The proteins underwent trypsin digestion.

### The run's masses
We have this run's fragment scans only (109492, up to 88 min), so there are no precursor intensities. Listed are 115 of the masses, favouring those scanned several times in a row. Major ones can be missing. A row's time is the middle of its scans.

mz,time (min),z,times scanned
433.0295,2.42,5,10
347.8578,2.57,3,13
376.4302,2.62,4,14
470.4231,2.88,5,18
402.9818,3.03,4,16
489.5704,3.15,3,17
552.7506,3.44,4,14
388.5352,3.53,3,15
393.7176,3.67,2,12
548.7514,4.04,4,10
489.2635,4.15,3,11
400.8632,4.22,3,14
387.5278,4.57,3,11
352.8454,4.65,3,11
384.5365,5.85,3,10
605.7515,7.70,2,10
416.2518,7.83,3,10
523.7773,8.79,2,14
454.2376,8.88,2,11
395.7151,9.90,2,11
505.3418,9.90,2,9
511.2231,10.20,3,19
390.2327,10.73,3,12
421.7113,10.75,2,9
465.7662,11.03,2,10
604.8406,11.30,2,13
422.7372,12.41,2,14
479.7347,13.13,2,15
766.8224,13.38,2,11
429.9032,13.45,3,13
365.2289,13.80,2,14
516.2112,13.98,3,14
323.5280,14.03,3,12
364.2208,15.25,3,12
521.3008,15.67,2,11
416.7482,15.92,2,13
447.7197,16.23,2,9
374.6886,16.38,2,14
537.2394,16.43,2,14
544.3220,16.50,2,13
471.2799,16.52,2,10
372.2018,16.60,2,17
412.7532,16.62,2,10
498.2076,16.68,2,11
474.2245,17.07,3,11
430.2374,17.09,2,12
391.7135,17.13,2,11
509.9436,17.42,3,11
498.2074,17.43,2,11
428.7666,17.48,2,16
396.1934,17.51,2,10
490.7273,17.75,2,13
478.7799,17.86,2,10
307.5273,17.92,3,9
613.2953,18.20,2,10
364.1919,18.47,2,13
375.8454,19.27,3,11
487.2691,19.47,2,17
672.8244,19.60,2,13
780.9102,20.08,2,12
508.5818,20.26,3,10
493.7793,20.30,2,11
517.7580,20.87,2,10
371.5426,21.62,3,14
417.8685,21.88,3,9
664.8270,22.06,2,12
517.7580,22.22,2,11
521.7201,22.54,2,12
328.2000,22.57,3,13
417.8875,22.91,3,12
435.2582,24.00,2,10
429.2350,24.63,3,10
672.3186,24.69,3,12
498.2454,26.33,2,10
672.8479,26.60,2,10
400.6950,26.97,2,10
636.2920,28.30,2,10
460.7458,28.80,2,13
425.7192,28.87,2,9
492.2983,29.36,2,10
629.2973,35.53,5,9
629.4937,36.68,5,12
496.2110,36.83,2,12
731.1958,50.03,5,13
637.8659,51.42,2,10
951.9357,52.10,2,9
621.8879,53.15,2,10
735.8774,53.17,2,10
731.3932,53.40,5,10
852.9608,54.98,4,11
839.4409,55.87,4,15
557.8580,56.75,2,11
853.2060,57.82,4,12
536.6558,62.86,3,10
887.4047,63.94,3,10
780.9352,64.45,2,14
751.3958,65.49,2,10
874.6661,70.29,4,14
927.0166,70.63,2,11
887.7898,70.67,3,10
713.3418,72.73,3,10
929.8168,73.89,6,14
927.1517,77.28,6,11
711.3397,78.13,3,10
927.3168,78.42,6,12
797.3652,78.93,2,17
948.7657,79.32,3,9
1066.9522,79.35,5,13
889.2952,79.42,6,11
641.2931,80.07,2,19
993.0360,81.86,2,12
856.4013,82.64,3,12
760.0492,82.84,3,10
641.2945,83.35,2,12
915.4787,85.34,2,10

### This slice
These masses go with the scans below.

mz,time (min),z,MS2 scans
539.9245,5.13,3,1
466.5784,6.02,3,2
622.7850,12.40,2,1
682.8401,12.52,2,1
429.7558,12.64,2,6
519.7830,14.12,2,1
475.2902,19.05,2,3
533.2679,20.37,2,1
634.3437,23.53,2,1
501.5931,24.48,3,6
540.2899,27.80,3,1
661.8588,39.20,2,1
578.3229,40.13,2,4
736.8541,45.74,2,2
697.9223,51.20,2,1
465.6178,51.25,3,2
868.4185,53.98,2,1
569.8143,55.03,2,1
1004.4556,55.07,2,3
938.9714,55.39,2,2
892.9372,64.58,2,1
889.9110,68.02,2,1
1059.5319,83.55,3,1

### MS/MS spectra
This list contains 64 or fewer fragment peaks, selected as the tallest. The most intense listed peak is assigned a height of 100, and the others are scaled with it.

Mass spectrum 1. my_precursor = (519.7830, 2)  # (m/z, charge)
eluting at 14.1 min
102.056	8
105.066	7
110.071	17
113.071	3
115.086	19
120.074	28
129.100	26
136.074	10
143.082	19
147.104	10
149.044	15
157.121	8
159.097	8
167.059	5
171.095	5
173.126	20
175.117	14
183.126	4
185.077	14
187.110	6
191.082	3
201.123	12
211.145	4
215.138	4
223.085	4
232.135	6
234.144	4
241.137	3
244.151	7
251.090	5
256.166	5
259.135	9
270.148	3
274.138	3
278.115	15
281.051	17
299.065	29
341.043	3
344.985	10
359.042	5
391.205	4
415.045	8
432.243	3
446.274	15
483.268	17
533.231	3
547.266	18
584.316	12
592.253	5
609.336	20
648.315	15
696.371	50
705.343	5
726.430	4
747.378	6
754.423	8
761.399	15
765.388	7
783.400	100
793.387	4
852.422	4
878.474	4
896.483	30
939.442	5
Fragment matches:
- 175.117: y1 +R
- 446.274: y4 +GTI
- 609.336: y5 +Y
- 696.371: y6 +S
- 783.400: y7 +S
- 896.483: y8 +L
- 143.082: b2 +AA
- 256.166: b3 +L
- 765.388: y7-H2O
- 878.474: y8-H2O
- 115.086: a2
- 136.074: Y immonium
Call: AALSSYGTIR
Match probability: 0.99

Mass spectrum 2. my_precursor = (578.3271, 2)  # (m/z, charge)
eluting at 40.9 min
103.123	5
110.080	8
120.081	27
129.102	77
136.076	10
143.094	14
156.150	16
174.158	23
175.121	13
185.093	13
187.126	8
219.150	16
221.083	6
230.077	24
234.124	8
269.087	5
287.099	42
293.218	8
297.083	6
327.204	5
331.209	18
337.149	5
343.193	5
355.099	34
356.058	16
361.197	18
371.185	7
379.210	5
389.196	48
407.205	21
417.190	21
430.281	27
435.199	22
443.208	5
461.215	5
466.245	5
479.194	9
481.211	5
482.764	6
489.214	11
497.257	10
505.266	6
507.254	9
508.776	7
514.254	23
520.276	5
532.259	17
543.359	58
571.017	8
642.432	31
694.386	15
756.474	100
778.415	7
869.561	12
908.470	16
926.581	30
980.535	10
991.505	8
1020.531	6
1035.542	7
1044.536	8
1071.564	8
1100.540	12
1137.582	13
Fragment matches:
- 175.121: y1 +R
- 331.209: y3 +GV
- 430.281: y4 +V
- 543.359: y5 +I
- 642.432: y6 +V
- 756.474: y7 +N
- 869.561: y8 +L
- 926.581: y9 +G
- 230.077: b2 +DN
- 287.099: b3 +G
- 269.087: b3-H2O
- 327.204: internal LNV
Call: DNGLNVIVGVR
Match probability: 0.99

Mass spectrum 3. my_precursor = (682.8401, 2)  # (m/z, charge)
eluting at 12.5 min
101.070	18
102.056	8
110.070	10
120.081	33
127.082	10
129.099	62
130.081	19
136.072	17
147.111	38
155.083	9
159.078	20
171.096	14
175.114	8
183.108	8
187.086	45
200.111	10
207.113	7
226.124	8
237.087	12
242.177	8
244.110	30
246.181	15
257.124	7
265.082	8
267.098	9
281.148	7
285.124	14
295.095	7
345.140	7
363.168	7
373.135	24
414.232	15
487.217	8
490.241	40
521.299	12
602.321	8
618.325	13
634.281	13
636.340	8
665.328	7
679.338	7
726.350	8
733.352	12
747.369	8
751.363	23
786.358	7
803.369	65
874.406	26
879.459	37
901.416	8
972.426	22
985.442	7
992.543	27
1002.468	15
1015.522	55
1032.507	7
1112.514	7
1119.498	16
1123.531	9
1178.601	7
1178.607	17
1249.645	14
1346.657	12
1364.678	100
Fragment matches:
- 147.111: y1 +K
- 246.181: y2 +V
- 636.340: y6
- 751.363: y7 +D
- 879.459: y8 +K
- 992.543: y9 +I
- 1178.607: y11 +GE
- 1249.645: y12 +A
- 373.135: b4
- 972.426: b10
- 1119.498: b11 +F
- 618.325: y6-H2O
- 733.352: y7-H2O
- 159.078: a2
- 345.140: a4
- 1364.678: precursor
- 102.056: E immonium
- 120.081: F immonium
Call: DAGEIKDDGAFVK
Match probability: 0.99

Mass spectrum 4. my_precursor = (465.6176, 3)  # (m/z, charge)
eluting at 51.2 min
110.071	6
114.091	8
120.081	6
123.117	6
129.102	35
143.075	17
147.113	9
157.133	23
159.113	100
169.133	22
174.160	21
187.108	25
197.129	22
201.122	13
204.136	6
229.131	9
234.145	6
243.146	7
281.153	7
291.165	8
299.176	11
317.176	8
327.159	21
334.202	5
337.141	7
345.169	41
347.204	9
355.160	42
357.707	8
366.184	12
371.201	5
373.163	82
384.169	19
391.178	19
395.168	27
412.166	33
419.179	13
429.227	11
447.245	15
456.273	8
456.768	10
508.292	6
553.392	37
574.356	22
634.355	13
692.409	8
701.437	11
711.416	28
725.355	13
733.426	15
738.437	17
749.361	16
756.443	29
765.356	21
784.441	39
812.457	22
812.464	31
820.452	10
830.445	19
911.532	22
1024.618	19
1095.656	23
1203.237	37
Fragment matches:
- 147.113: y1 +K
- 204.136: y2 +G
- 291.165: y3 +S
- 574.356: y6 +GIL
- 711.416: y7 +H
- 812.464: y8 +T
- 911.532: y9 +V
- 456.273: y9++
- 1024.618: y10 +I
- 1095.656: y11 +A
- 187.108: b2 +SV
- 129.102: y1-H2O
- 347.204: y7-H2O++
- 159.113: a2
- 110.071: H immonium
Call: SVIAIVTHGILSGK
Match probability: 0.99

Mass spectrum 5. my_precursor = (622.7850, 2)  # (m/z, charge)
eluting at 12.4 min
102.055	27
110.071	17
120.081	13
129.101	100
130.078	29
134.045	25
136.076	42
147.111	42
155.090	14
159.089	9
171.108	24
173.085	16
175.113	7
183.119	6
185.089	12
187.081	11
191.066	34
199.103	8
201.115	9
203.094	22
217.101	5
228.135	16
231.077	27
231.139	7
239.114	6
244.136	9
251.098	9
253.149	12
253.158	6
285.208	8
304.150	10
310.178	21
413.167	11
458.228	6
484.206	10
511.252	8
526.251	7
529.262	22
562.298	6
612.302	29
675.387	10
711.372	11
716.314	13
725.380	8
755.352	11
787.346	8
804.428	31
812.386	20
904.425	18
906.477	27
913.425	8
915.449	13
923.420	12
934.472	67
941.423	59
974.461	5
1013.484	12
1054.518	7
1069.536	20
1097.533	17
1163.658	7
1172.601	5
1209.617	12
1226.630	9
Fragment matches:
- 134.045: y1 +D
- 191.066: y2 +G
- 304.150: y3 +L
- 716.314: y7
- 787.346: y8 +A
- 915.449: y9 +K
- 458.228: b4
- 529.262: b5 +A
- 755.352: b7 +PE
- 812.386: b8 +G
- 941.423: b9 +E
- 1054.518: b10 +L
- 511.252: b5-H2O
- 923.420: b9-H2O
- 913.425: a9
- 413.167: internal PEGE
- 526.251: internal PEGEL
- 102.055: E immonium
Call: DDVKAPEGELGD
Match probability: 0.99

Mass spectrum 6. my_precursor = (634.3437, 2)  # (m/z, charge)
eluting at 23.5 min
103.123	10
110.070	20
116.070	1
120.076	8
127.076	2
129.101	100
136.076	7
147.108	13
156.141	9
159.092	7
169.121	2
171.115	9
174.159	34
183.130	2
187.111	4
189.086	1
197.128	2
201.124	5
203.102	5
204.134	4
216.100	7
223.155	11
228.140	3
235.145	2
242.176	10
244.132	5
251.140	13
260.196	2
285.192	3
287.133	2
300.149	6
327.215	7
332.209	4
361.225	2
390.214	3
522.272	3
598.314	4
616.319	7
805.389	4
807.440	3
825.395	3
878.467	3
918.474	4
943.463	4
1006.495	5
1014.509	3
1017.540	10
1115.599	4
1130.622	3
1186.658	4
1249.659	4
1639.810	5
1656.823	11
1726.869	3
Fragment matches:
- 204.134: y2 +GK
- 390.214: y3 +W
- 805.389: y7
- 918.474: y8 +L
- 1017.540: y9 +V
- 1130.622: y10 +L
- 807.440: b7
- 878.467: b8 +A
- 129.101: y1-H2O
- 187.111: y2-NH3
- 332.209: b3-H2O
- 223.155: a2
- 110.070: H immonium
- 159.092: W immonium
Call: HLVLTQDAWGK
Match probability: 0.99

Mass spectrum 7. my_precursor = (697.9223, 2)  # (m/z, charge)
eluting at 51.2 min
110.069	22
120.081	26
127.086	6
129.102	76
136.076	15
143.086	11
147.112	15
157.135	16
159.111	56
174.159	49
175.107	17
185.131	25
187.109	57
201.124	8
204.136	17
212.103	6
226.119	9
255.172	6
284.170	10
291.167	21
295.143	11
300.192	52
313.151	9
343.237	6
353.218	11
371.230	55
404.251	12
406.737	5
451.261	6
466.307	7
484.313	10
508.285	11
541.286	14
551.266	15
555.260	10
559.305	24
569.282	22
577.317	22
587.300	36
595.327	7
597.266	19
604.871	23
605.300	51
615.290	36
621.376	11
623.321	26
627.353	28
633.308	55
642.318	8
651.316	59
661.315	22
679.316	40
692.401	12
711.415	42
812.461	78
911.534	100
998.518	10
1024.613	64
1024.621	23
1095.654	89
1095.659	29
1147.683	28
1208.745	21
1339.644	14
The same neutral mass as scan 4, at another charge and at about the same time. Recurring here: scan 4's y1, y2, y3, y7, y8, y9, y10 and y11.
Fragment matches:
- 147.112: y1 +K
- 204.136: y2 +G
- 291.167: y3 +S
- 404.251: y4 +L
- 711.415: y7 +HGI
- 812.461: y8 +T
- 406.737: y8++
- 911.534: y9 +V
- 1024.613: y10 +I
- 1095.654: y11 +A
- 1208.745: y12 +I
- 604.871: y12++
- 187.109: b2 +SV
- 300.192: b3 +I
- 371.230: b4 +A
- 484.313: b5 +I
- 129.102: y1-H2O
- 353.218: b4-H2O
- 466.307: b5-H2O
- 159.111: a2
- 343.237: a4
- 157.135: internal IA-CO
- 185.131: internal IA
- 201.124: internal VT
- 110.069: H immonium
Call: SVIAIVTHGILSGK
Match probability: 0.99

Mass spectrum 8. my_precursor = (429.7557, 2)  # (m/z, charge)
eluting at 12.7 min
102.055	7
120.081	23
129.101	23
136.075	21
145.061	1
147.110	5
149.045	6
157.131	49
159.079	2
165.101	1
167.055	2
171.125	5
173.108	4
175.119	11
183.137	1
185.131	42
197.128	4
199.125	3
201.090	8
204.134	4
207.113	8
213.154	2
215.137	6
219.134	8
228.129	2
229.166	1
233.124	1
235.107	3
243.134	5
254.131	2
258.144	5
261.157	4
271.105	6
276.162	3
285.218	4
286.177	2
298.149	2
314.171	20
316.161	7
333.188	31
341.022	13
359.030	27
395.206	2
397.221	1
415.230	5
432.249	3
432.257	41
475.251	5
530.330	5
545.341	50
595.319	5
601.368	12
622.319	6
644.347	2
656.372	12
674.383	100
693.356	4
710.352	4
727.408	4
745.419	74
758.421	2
Fragment matches:
- 175.119: y1 +R
- 333.188: y3 +GT
- 432.257: y4 +V
- 545.341: y5 +L
- 674.383: y6 +E
- 745.419: y7 +A
- 185.131: b2 +LA
- 314.171: b3 +E
- 316.161: y3-NH3
- 415.230: y4-NH3
- 656.372: y6-H2O
- 727.408: y7-H2O
- 157.131: a2
- 286.177: a3
- 215.137: internal EL-CO
- 243.134: internal EL
- 258.144: internal VGT
- 102.055: E immonium
Call: LAELVGTR
Match probability: 0.99

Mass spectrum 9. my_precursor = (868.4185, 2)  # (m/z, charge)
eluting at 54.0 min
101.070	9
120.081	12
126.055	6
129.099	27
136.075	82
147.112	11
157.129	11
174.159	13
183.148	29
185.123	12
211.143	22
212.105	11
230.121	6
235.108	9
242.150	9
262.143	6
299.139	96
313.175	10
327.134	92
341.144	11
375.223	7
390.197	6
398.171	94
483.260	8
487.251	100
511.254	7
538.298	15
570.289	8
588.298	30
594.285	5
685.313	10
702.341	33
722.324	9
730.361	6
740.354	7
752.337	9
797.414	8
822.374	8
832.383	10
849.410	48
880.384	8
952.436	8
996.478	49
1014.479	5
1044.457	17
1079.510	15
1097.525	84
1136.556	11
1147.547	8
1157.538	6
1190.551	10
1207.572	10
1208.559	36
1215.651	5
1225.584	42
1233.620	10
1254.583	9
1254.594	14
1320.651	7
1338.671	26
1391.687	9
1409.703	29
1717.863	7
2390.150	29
Fragment matches:
- 147.112: y1 +K
- 390.197: y3 +NE
- 487.251: y4 +P
- 588.298: y5 +T
- 702.341: y6 +N
- 849.410: y7 +F
- 996.478: y8 +F
- 1097.525: y9 +T
- 1225.584: y10 +Q
- 1338.671: y11 +L
- 1409.703: y12 +A
- 327.134: b2 +YY
- 398.171: b3 +A
- 511.254: b4 +L
- 740.354: b6 +QT
- 570.289: y5-H2O
- 685.313: y6-NH3
- 832.383: y7-NH3
- 1079.510: y9-H2O
- 1207.572: y10-H2O
- 1208.559: y10-NH3
- 1320.651: y11-H2O
- 1391.687: y12-H2O
- 299.139: a2
- 483.260: a4
- 235.108: internal YA
- 242.150: internal LQ
- 341.144: internal PNE
- 101.070: Q immonium
- 120.081: F immonium
- 136.075: Y immonium
Call: YYALQTFFNTPNEK
Match probability: 0.99

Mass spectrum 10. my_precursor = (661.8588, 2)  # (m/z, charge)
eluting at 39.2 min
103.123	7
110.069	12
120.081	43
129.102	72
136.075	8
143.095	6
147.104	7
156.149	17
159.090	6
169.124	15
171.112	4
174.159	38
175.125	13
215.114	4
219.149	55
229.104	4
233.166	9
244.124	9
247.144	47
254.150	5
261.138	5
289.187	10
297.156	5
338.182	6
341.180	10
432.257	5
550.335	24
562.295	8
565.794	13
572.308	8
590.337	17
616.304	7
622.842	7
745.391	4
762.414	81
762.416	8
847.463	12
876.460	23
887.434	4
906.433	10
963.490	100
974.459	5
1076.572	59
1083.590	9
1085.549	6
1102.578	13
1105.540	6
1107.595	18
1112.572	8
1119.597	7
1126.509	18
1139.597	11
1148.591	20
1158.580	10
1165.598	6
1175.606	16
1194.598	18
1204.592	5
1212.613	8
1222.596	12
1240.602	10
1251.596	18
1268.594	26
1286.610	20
Fragment matches:
- 338.182: y2 +YR
- 550.335: y4 +LV
- 762.414: y6 +PD
- 876.460: y7 +N
- 963.490: y8 +S
- 1076.572: y9 +I
- 247.144: b2 +VF
- 1148.591: b10
- 745.391: y6-NH3
- 219.149: a2
- 120.081: F immonium
- 136.075: Y immonium
Call: VFISNPDLVYR
Match probability: 0.99

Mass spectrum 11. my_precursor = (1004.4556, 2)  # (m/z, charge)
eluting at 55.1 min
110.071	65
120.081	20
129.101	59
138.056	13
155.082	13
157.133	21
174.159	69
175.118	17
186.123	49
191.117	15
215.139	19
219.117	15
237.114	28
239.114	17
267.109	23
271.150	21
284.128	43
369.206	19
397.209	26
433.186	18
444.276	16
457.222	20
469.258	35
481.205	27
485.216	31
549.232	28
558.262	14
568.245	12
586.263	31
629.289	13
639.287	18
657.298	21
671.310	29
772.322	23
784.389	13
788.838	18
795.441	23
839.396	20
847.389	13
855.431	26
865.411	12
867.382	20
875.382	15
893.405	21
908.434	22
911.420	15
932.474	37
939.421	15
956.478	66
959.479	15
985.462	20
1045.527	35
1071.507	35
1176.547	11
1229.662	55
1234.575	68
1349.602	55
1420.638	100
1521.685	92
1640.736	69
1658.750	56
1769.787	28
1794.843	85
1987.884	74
Fragment matches:
- 175.118: y1 +R
- 469.258: y3 +FF
- 671.310: y5 +SD
- 784.389: y6 +I
- 855.431: y7 +A
- 956.478: y8 +T
- 1071.507: y9 +D
- 1234.575: y10 +Y
- 1349.602: y11 +D
- 1420.638: y12 +A
- 1521.685: y13 +T
- 1658.750: y14 +H
- 219.117: b2 +AF
- 485.216: b4 +EH
- 586.263: b5 +T
- 657.298: b6 +A
- 772.322: b7 +D
- 1640.736: y14-H2O
- 1769.787: y15-H2O
- 568.245: b5-H2O
- 639.287: b6-H2O
- 191.117: a2
- 457.222: a4
- 239.114: internal HT
- 267.109: internal EH
- 110.071: H immonium
- 120.081: F immonium
Call: AFEHTADYDTAISDFFR isolated at M+2
Match probability: 0.99

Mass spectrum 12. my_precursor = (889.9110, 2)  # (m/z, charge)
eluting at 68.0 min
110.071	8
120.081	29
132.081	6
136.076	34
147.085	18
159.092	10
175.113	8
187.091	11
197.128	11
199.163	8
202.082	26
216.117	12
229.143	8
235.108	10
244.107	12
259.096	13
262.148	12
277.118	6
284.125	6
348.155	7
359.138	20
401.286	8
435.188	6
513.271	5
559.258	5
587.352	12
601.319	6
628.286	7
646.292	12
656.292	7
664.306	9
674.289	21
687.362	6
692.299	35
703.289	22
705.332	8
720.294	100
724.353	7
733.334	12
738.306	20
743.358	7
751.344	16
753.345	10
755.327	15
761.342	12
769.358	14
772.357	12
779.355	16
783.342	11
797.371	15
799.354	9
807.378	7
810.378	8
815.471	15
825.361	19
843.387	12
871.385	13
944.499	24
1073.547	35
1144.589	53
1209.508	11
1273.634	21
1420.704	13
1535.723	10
Fragment matches:
- 401.286: y3 +LLR
- 587.352: y5 +AD
- 815.471: y7 +LD
- 944.499: y8 +E
- 1073.547: y9 +E
- 1144.589: y10 +A
- 1273.634: y11 +E
- 1420.704: y12 +F
- 1535.723: y13 +D
- 244.107: b2 +GW
- 359.138: b3 +D
- 216.117: a2
- 348.155: internal FEA
- 120.081: F immonium
- 159.092: W immonium
Call: GWDFEAEELDADLLR
Match probability: 0.99

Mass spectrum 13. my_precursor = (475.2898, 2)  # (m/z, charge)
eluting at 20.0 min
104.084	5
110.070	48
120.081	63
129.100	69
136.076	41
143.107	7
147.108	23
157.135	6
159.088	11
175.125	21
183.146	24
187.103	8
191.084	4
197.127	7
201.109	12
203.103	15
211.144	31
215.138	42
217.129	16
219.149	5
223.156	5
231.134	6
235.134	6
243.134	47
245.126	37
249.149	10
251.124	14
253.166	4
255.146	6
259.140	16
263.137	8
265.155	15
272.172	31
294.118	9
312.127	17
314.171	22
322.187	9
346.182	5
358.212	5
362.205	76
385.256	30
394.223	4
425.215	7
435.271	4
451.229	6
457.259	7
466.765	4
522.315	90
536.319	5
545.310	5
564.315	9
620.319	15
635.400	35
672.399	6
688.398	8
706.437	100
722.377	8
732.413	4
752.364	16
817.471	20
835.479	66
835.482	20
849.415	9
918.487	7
Fragment matches:
- 272.172: y2 +PR
- 385.256: y3 +L
- 522.315: y4 +H
- 635.400: y5 +L
- 706.437: y6 +A
- 835.479: y7 +E
- 243.134: b2 +IE
- 314.171: b3 +A
- 564.315: b5 +LH
- 255.146: y2-NH3
- 817.471: y7-H2O
- 215.138: a2
- 536.319: a5
- 211.144: internal LP
- 322.187: internal ALH
- 435.271: internal ALHL
- 451.229: internal EALH
- 110.070: H immonium
Call: IEALHLPR isolated at M+1
Match probability: 0.90

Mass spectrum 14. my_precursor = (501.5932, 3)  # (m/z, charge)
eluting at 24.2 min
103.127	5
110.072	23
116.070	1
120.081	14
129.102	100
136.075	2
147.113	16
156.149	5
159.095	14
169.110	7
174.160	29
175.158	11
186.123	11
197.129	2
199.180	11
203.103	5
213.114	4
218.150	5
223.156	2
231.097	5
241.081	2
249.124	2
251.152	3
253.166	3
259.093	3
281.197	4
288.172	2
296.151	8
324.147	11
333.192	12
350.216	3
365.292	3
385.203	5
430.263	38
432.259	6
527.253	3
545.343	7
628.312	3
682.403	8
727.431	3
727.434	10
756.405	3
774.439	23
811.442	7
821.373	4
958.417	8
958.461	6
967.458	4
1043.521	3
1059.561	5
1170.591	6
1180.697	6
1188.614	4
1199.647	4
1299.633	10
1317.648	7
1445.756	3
Fragment matches:
- 147.113: y1 +K
- 333.192: y2 +W
- 432.259: y3 +V
- 545.343: y4 +I
- 682.403: y5 +H
- 811.442: y6 +E
- 1059.561: y8 +TF
- 1188.614: y9 +E
- 1317.648: y10 +E
- 1445.756: y11 +K
- 186.123: b2 +GK
- 821.373: b7
- 958.417: b8 +H
- 1170.591: b10 +IV
- 129.102: y1-H2O
- 1299.633: y10-H2O
- 527.253: b5-H2O
- 350.216: internal HIV
- 110.072: H immonium
- 120.081: F immonium
Call: GKEETFEHIVWK
Match probability: 0.99

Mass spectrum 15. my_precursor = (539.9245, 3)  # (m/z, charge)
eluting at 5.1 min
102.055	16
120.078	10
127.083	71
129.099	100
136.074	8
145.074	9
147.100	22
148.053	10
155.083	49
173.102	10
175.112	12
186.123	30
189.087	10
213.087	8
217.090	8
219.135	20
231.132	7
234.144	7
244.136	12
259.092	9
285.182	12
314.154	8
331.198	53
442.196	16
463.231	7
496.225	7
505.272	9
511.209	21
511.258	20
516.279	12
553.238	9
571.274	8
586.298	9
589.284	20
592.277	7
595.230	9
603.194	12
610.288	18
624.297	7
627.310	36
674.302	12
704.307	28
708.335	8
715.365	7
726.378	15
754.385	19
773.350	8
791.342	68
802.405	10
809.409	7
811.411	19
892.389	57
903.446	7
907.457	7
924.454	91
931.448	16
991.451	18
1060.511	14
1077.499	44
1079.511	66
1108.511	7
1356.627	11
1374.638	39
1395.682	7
Fragment matches:
- 234.144: y2 +SK
- 331.198: y3 +P
- 589.284: y5 +EE
- 704.307: y6 +D
- 791.342: y7 +S
- 892.389: y8 +T
- 991.451: y9 +V
- 496.225: y9++
- 186.123: b2 +GK
- 627.310: b6
- 314.154: b6++
- 726.378: b7 +V
- 571.274: y5-H2O
- 610.288: b6-NH3
- 809.409: b8-H2O
- 442.196: internal PDTQ
- 102.055: E immonium
Call: GKPDTQVTSDEEPSK
Match probability: 0.99

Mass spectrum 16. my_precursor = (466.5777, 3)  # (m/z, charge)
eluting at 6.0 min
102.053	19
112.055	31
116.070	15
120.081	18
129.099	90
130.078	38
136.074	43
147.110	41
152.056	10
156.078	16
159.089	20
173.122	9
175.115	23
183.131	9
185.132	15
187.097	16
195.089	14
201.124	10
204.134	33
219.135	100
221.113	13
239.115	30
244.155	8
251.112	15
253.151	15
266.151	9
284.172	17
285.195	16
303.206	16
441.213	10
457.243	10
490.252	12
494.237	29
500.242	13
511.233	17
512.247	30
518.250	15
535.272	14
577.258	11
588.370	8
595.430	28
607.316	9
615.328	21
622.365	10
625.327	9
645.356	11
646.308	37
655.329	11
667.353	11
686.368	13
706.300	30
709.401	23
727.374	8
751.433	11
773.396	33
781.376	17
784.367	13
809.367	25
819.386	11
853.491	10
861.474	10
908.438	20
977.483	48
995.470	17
Fragment matches:
- 284.172: y2 +HK
- 615.328: y5 +AM(ox)L
- 686.368: y6 +A
- 773.396: y7 +S
- 239.115: b2 +TH
- 441.213: b4 +TT
- 512.247: b5 +A
- 625.327: b6 +I
- 622.365: y6-CH4SO
- 709.401: y7-CH4SO
- 494.237: b5-H2O
- 607.316: b6-H2O
Call: THTTAISAAM(ox)LHK
Match probability: 0.99

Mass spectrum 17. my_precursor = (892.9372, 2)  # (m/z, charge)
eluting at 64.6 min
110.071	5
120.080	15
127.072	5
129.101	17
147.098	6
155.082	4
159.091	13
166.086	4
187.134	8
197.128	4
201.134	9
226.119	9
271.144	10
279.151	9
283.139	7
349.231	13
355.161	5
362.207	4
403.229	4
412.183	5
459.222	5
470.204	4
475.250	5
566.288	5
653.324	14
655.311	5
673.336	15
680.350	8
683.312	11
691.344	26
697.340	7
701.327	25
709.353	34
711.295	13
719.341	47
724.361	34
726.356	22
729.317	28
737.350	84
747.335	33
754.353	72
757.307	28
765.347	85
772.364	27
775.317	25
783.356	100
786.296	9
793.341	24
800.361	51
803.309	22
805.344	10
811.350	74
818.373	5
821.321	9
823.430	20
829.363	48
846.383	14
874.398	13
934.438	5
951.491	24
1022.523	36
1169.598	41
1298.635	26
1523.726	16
Fragment matches:
- 403.229: y3 +IDR
- 566.288: y4 +Y
- 653.324: y5 +S
- 724.361: y6 +A
- 823.430: y7 +V
- 951.491: y8 +Q
- 1022.523: y9 +A
- 1169.598: y10 +F
- 1298.635: y11 +E
- 470.204: b5-NH3
- 120.080: F immonium
Call: GFGPQEFAQVASYIDR
Match probability: 0.99

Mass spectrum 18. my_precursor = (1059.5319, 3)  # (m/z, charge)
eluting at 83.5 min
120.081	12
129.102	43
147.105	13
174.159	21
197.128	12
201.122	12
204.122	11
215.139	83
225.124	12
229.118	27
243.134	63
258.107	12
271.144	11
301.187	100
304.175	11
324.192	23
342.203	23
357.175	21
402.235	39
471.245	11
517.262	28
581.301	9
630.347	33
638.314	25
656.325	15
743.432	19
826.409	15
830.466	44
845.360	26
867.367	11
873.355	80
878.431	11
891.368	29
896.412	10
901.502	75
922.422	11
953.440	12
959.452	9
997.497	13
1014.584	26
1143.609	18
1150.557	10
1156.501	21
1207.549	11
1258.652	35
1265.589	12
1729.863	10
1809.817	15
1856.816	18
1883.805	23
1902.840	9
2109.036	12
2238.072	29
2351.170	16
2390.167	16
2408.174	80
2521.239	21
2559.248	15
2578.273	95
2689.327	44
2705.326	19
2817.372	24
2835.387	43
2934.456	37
Fragment matches:
- 301.187: y3 +PGK
- 402.235: y4 +T
- 517.262: y5 +D
- 630.347: y6 +I
- 743.432: y7 +L
- 830.466: y8 +S
- 901.502: y9 +A
- 1014.584: y10 +I
- 1258.652: y12 +DE
- 997.497: y18++
- 2109.036: y19 +D
- 2238.072: y20 +E
- 2351.170: y21 +I
- 2408.174: y22 +G
- 2521.239: y23 +L
- 2578.273: y24 +G
- 2835.387: y26 +EQ
- 2934.456: y27 +V
- 243.134: b2 +EI
- 342.203: b3 +V
- 471.245: b4 +E
- 656.325: b6 +QG
- 129.102: y1-H2O
- 2390.167: y22-H2O
- 2689.327: y25-NH3
- 2817.372: y26-H2O
- 225.124: b2-H2O
- 324.192: b3-H2O
- 638.314: b6-H2O
- 215.139: a2
- 201.122: internal SL
- 229.118: internal VE
- 258.107: internal EQ
- 357.175: internal VEQ
Call: EIVEQGLGIEDYTKDDIDEIASLIDTPGK
Match probability: 0.99

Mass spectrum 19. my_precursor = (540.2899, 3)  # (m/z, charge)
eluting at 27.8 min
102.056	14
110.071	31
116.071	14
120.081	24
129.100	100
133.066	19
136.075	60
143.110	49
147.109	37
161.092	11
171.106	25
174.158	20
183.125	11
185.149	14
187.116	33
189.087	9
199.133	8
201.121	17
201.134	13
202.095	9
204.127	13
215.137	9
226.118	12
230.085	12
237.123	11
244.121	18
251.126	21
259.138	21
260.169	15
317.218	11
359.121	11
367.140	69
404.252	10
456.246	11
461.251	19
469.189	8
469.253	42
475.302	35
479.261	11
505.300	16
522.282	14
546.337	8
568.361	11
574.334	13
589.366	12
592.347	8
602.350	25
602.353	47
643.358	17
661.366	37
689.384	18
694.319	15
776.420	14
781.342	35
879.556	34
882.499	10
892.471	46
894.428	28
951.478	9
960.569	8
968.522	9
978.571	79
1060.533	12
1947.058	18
Fragment matches:
- 317.218: y3 +GIK
- 404.252: y4 +S
- 505.300: y5 +T
- 602.350: y6 +P
- 689.384: y7 +S
- 776.420: y8 +S
- 479.261: b4
- 592.347: b5 +L
- 461.251: b4-H2O
- 574.334: b5-H2O
- 661.366: b6-H2O
- 102.056: a1
- 201.121: a2
- 456.246: internal PTSGI
- 110.071: H immonium
- 136.075: Y immonium
Call: EVLHLSYSSPTSGIK isolated at M+1
Match probability: 0.99

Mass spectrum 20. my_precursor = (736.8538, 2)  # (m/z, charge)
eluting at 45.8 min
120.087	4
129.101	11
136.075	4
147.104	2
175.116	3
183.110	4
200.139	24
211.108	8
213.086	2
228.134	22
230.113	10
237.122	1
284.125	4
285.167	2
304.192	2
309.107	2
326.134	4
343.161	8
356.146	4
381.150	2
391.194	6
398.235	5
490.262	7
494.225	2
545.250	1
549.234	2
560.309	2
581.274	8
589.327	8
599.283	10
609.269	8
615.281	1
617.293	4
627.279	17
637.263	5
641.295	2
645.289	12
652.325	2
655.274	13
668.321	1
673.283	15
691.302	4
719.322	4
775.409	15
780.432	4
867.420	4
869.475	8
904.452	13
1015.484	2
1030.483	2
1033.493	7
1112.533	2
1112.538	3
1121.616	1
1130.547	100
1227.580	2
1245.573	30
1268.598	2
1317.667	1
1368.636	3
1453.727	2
Fragment matches:
- 391.194: y3 +SER
- 490.262: y4 +V
- 589.327: y5 +V
- 775.409: y6 +W
- 904.452: y7 +E
- 1033.493: y8 +E
- 1130.547: y9 +P
- 1245.573: y10 +D
- 228.134: b2 +NL
- 343.161: b3 +D
- 1015.484: y8-H2O
- 1112.538: y9-H2O
- 211.108: b2-NH3
- 326.134: b3-NH3
- 200.139: a2
- 213.086: internal DP
- 356.146: internal PEE
- 641.295: internal PEEWV
Call: NLDPEEWVVSER
Match probability: 0.99

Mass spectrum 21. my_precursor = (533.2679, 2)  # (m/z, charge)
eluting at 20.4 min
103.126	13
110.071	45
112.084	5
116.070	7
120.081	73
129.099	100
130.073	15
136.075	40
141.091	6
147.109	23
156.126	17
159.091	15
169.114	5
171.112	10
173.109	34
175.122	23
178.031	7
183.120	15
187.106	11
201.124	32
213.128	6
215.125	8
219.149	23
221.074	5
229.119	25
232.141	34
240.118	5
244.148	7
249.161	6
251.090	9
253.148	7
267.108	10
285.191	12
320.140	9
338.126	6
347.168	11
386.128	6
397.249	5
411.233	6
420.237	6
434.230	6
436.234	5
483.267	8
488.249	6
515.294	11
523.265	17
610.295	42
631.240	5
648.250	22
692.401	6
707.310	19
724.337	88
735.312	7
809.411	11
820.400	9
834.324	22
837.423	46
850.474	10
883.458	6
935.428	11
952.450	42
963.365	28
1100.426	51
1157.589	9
Fragment matches:
- 175.122: y1 +R
- 436.234: y3 +NF
- 523.265: y4 +S
- 610.295: y5 +S
- 724.337: y6 +N
- 837.423: y7 +I
- 952.450: y8 +D
- 229.119: b2 +LD
- 707.310: y6-NH3
- 820.400: y7-NH3
- 935.428: y8-NH3
- 201.124: a2
- 120.081: F immonium
Call: LDINSSNFR
Match probability: 0.99

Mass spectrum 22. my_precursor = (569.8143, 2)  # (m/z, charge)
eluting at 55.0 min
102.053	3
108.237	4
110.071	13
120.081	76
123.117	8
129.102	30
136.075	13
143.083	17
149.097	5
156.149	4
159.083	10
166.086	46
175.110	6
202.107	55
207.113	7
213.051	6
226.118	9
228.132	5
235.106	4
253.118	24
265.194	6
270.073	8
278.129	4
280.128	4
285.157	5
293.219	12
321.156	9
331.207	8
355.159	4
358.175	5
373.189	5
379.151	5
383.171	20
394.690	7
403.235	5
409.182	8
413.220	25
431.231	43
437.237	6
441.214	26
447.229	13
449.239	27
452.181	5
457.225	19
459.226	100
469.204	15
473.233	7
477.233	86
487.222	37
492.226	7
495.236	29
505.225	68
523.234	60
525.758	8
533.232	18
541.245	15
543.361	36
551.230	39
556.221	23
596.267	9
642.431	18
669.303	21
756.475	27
Fragment matches:
- 331.207: y3 +GVR
- 543.361: y5 +IV
- 642.431: y6 +V
- 756.475: y7 +N
- 213.051: b2 +DN(-nh3)
- 270.073: b3 +G
- 596.267: b6 +LNV
Call: DN(-nh3)GLNVIVGVR
Match probability: 0.40

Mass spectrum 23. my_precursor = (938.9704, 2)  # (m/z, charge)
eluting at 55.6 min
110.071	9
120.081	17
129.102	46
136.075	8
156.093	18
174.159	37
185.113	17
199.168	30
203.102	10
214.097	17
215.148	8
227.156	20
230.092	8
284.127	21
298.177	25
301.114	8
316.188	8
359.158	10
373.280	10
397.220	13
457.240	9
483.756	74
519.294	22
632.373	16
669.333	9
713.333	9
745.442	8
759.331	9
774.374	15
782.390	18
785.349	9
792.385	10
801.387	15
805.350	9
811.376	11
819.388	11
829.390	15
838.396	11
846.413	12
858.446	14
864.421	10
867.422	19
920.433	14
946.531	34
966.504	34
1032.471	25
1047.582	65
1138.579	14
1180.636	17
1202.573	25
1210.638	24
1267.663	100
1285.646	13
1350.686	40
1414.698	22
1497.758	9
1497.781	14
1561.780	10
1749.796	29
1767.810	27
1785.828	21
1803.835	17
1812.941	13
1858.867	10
Fragment matches:
- 519.294: y5
- 632.373: y6 +I
- 745.442: y7 +L
- 946.531: y9 +SN
- 1047.582: y10 +T
- 1210.638: y11 +Y
- 1267.663: y12 +G
- 1414.698: y13 +M(ox)
- 1561.780: y14 +F
- 203.102: b2 +TT
- 316.188: b3 +I
- 298.177: b3-H2O
- 867.422: b8-CH4SO
- 120.081: F immonium
- 136.075: Y immonium
Call: TTIFM(ox)GYTSNLISSGLR
Match probability: 0.90

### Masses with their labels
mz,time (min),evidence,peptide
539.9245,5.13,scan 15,GKPDTQVTSDEEPSK
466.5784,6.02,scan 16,THTTAISAAM(ox)LHK
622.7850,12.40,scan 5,DDVKAPEGELGD
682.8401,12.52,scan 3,DAGEIKDDGAFVK
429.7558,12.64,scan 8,LAELVGTR
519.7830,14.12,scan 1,AALSSYGTIR
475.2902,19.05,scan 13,IEALHLPR isolated at M+1
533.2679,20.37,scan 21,LDINSSNFR
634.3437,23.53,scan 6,HLVLTQDAWGK
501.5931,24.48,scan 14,GKEETFEHIVWK
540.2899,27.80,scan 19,EVLHLSYSSPTSGIK isolated at M+1
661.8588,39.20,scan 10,VFISNPDLVYR
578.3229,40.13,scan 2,DNGLNVIVGVR
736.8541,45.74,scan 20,NLDPEEWVVSER
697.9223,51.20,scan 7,SVIAIVTHGILSGK
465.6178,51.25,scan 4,SVIAIVTHGILSGK
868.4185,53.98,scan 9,YYALQTFFNTPNEK
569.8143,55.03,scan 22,DN(-nh3)GLNVIVGVR (only a guess)
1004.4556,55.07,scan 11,AFEHTADYDTAISDFFR isolated at M+2
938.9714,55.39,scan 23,TTIFM(ox)GYTSNLISSGLR
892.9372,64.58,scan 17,GFGPQEFAQVASYIDR
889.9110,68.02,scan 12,GWDFEAEELDADLLR
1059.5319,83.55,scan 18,EIVEQGLGIEDYTKDDIDEIASLIDTPGK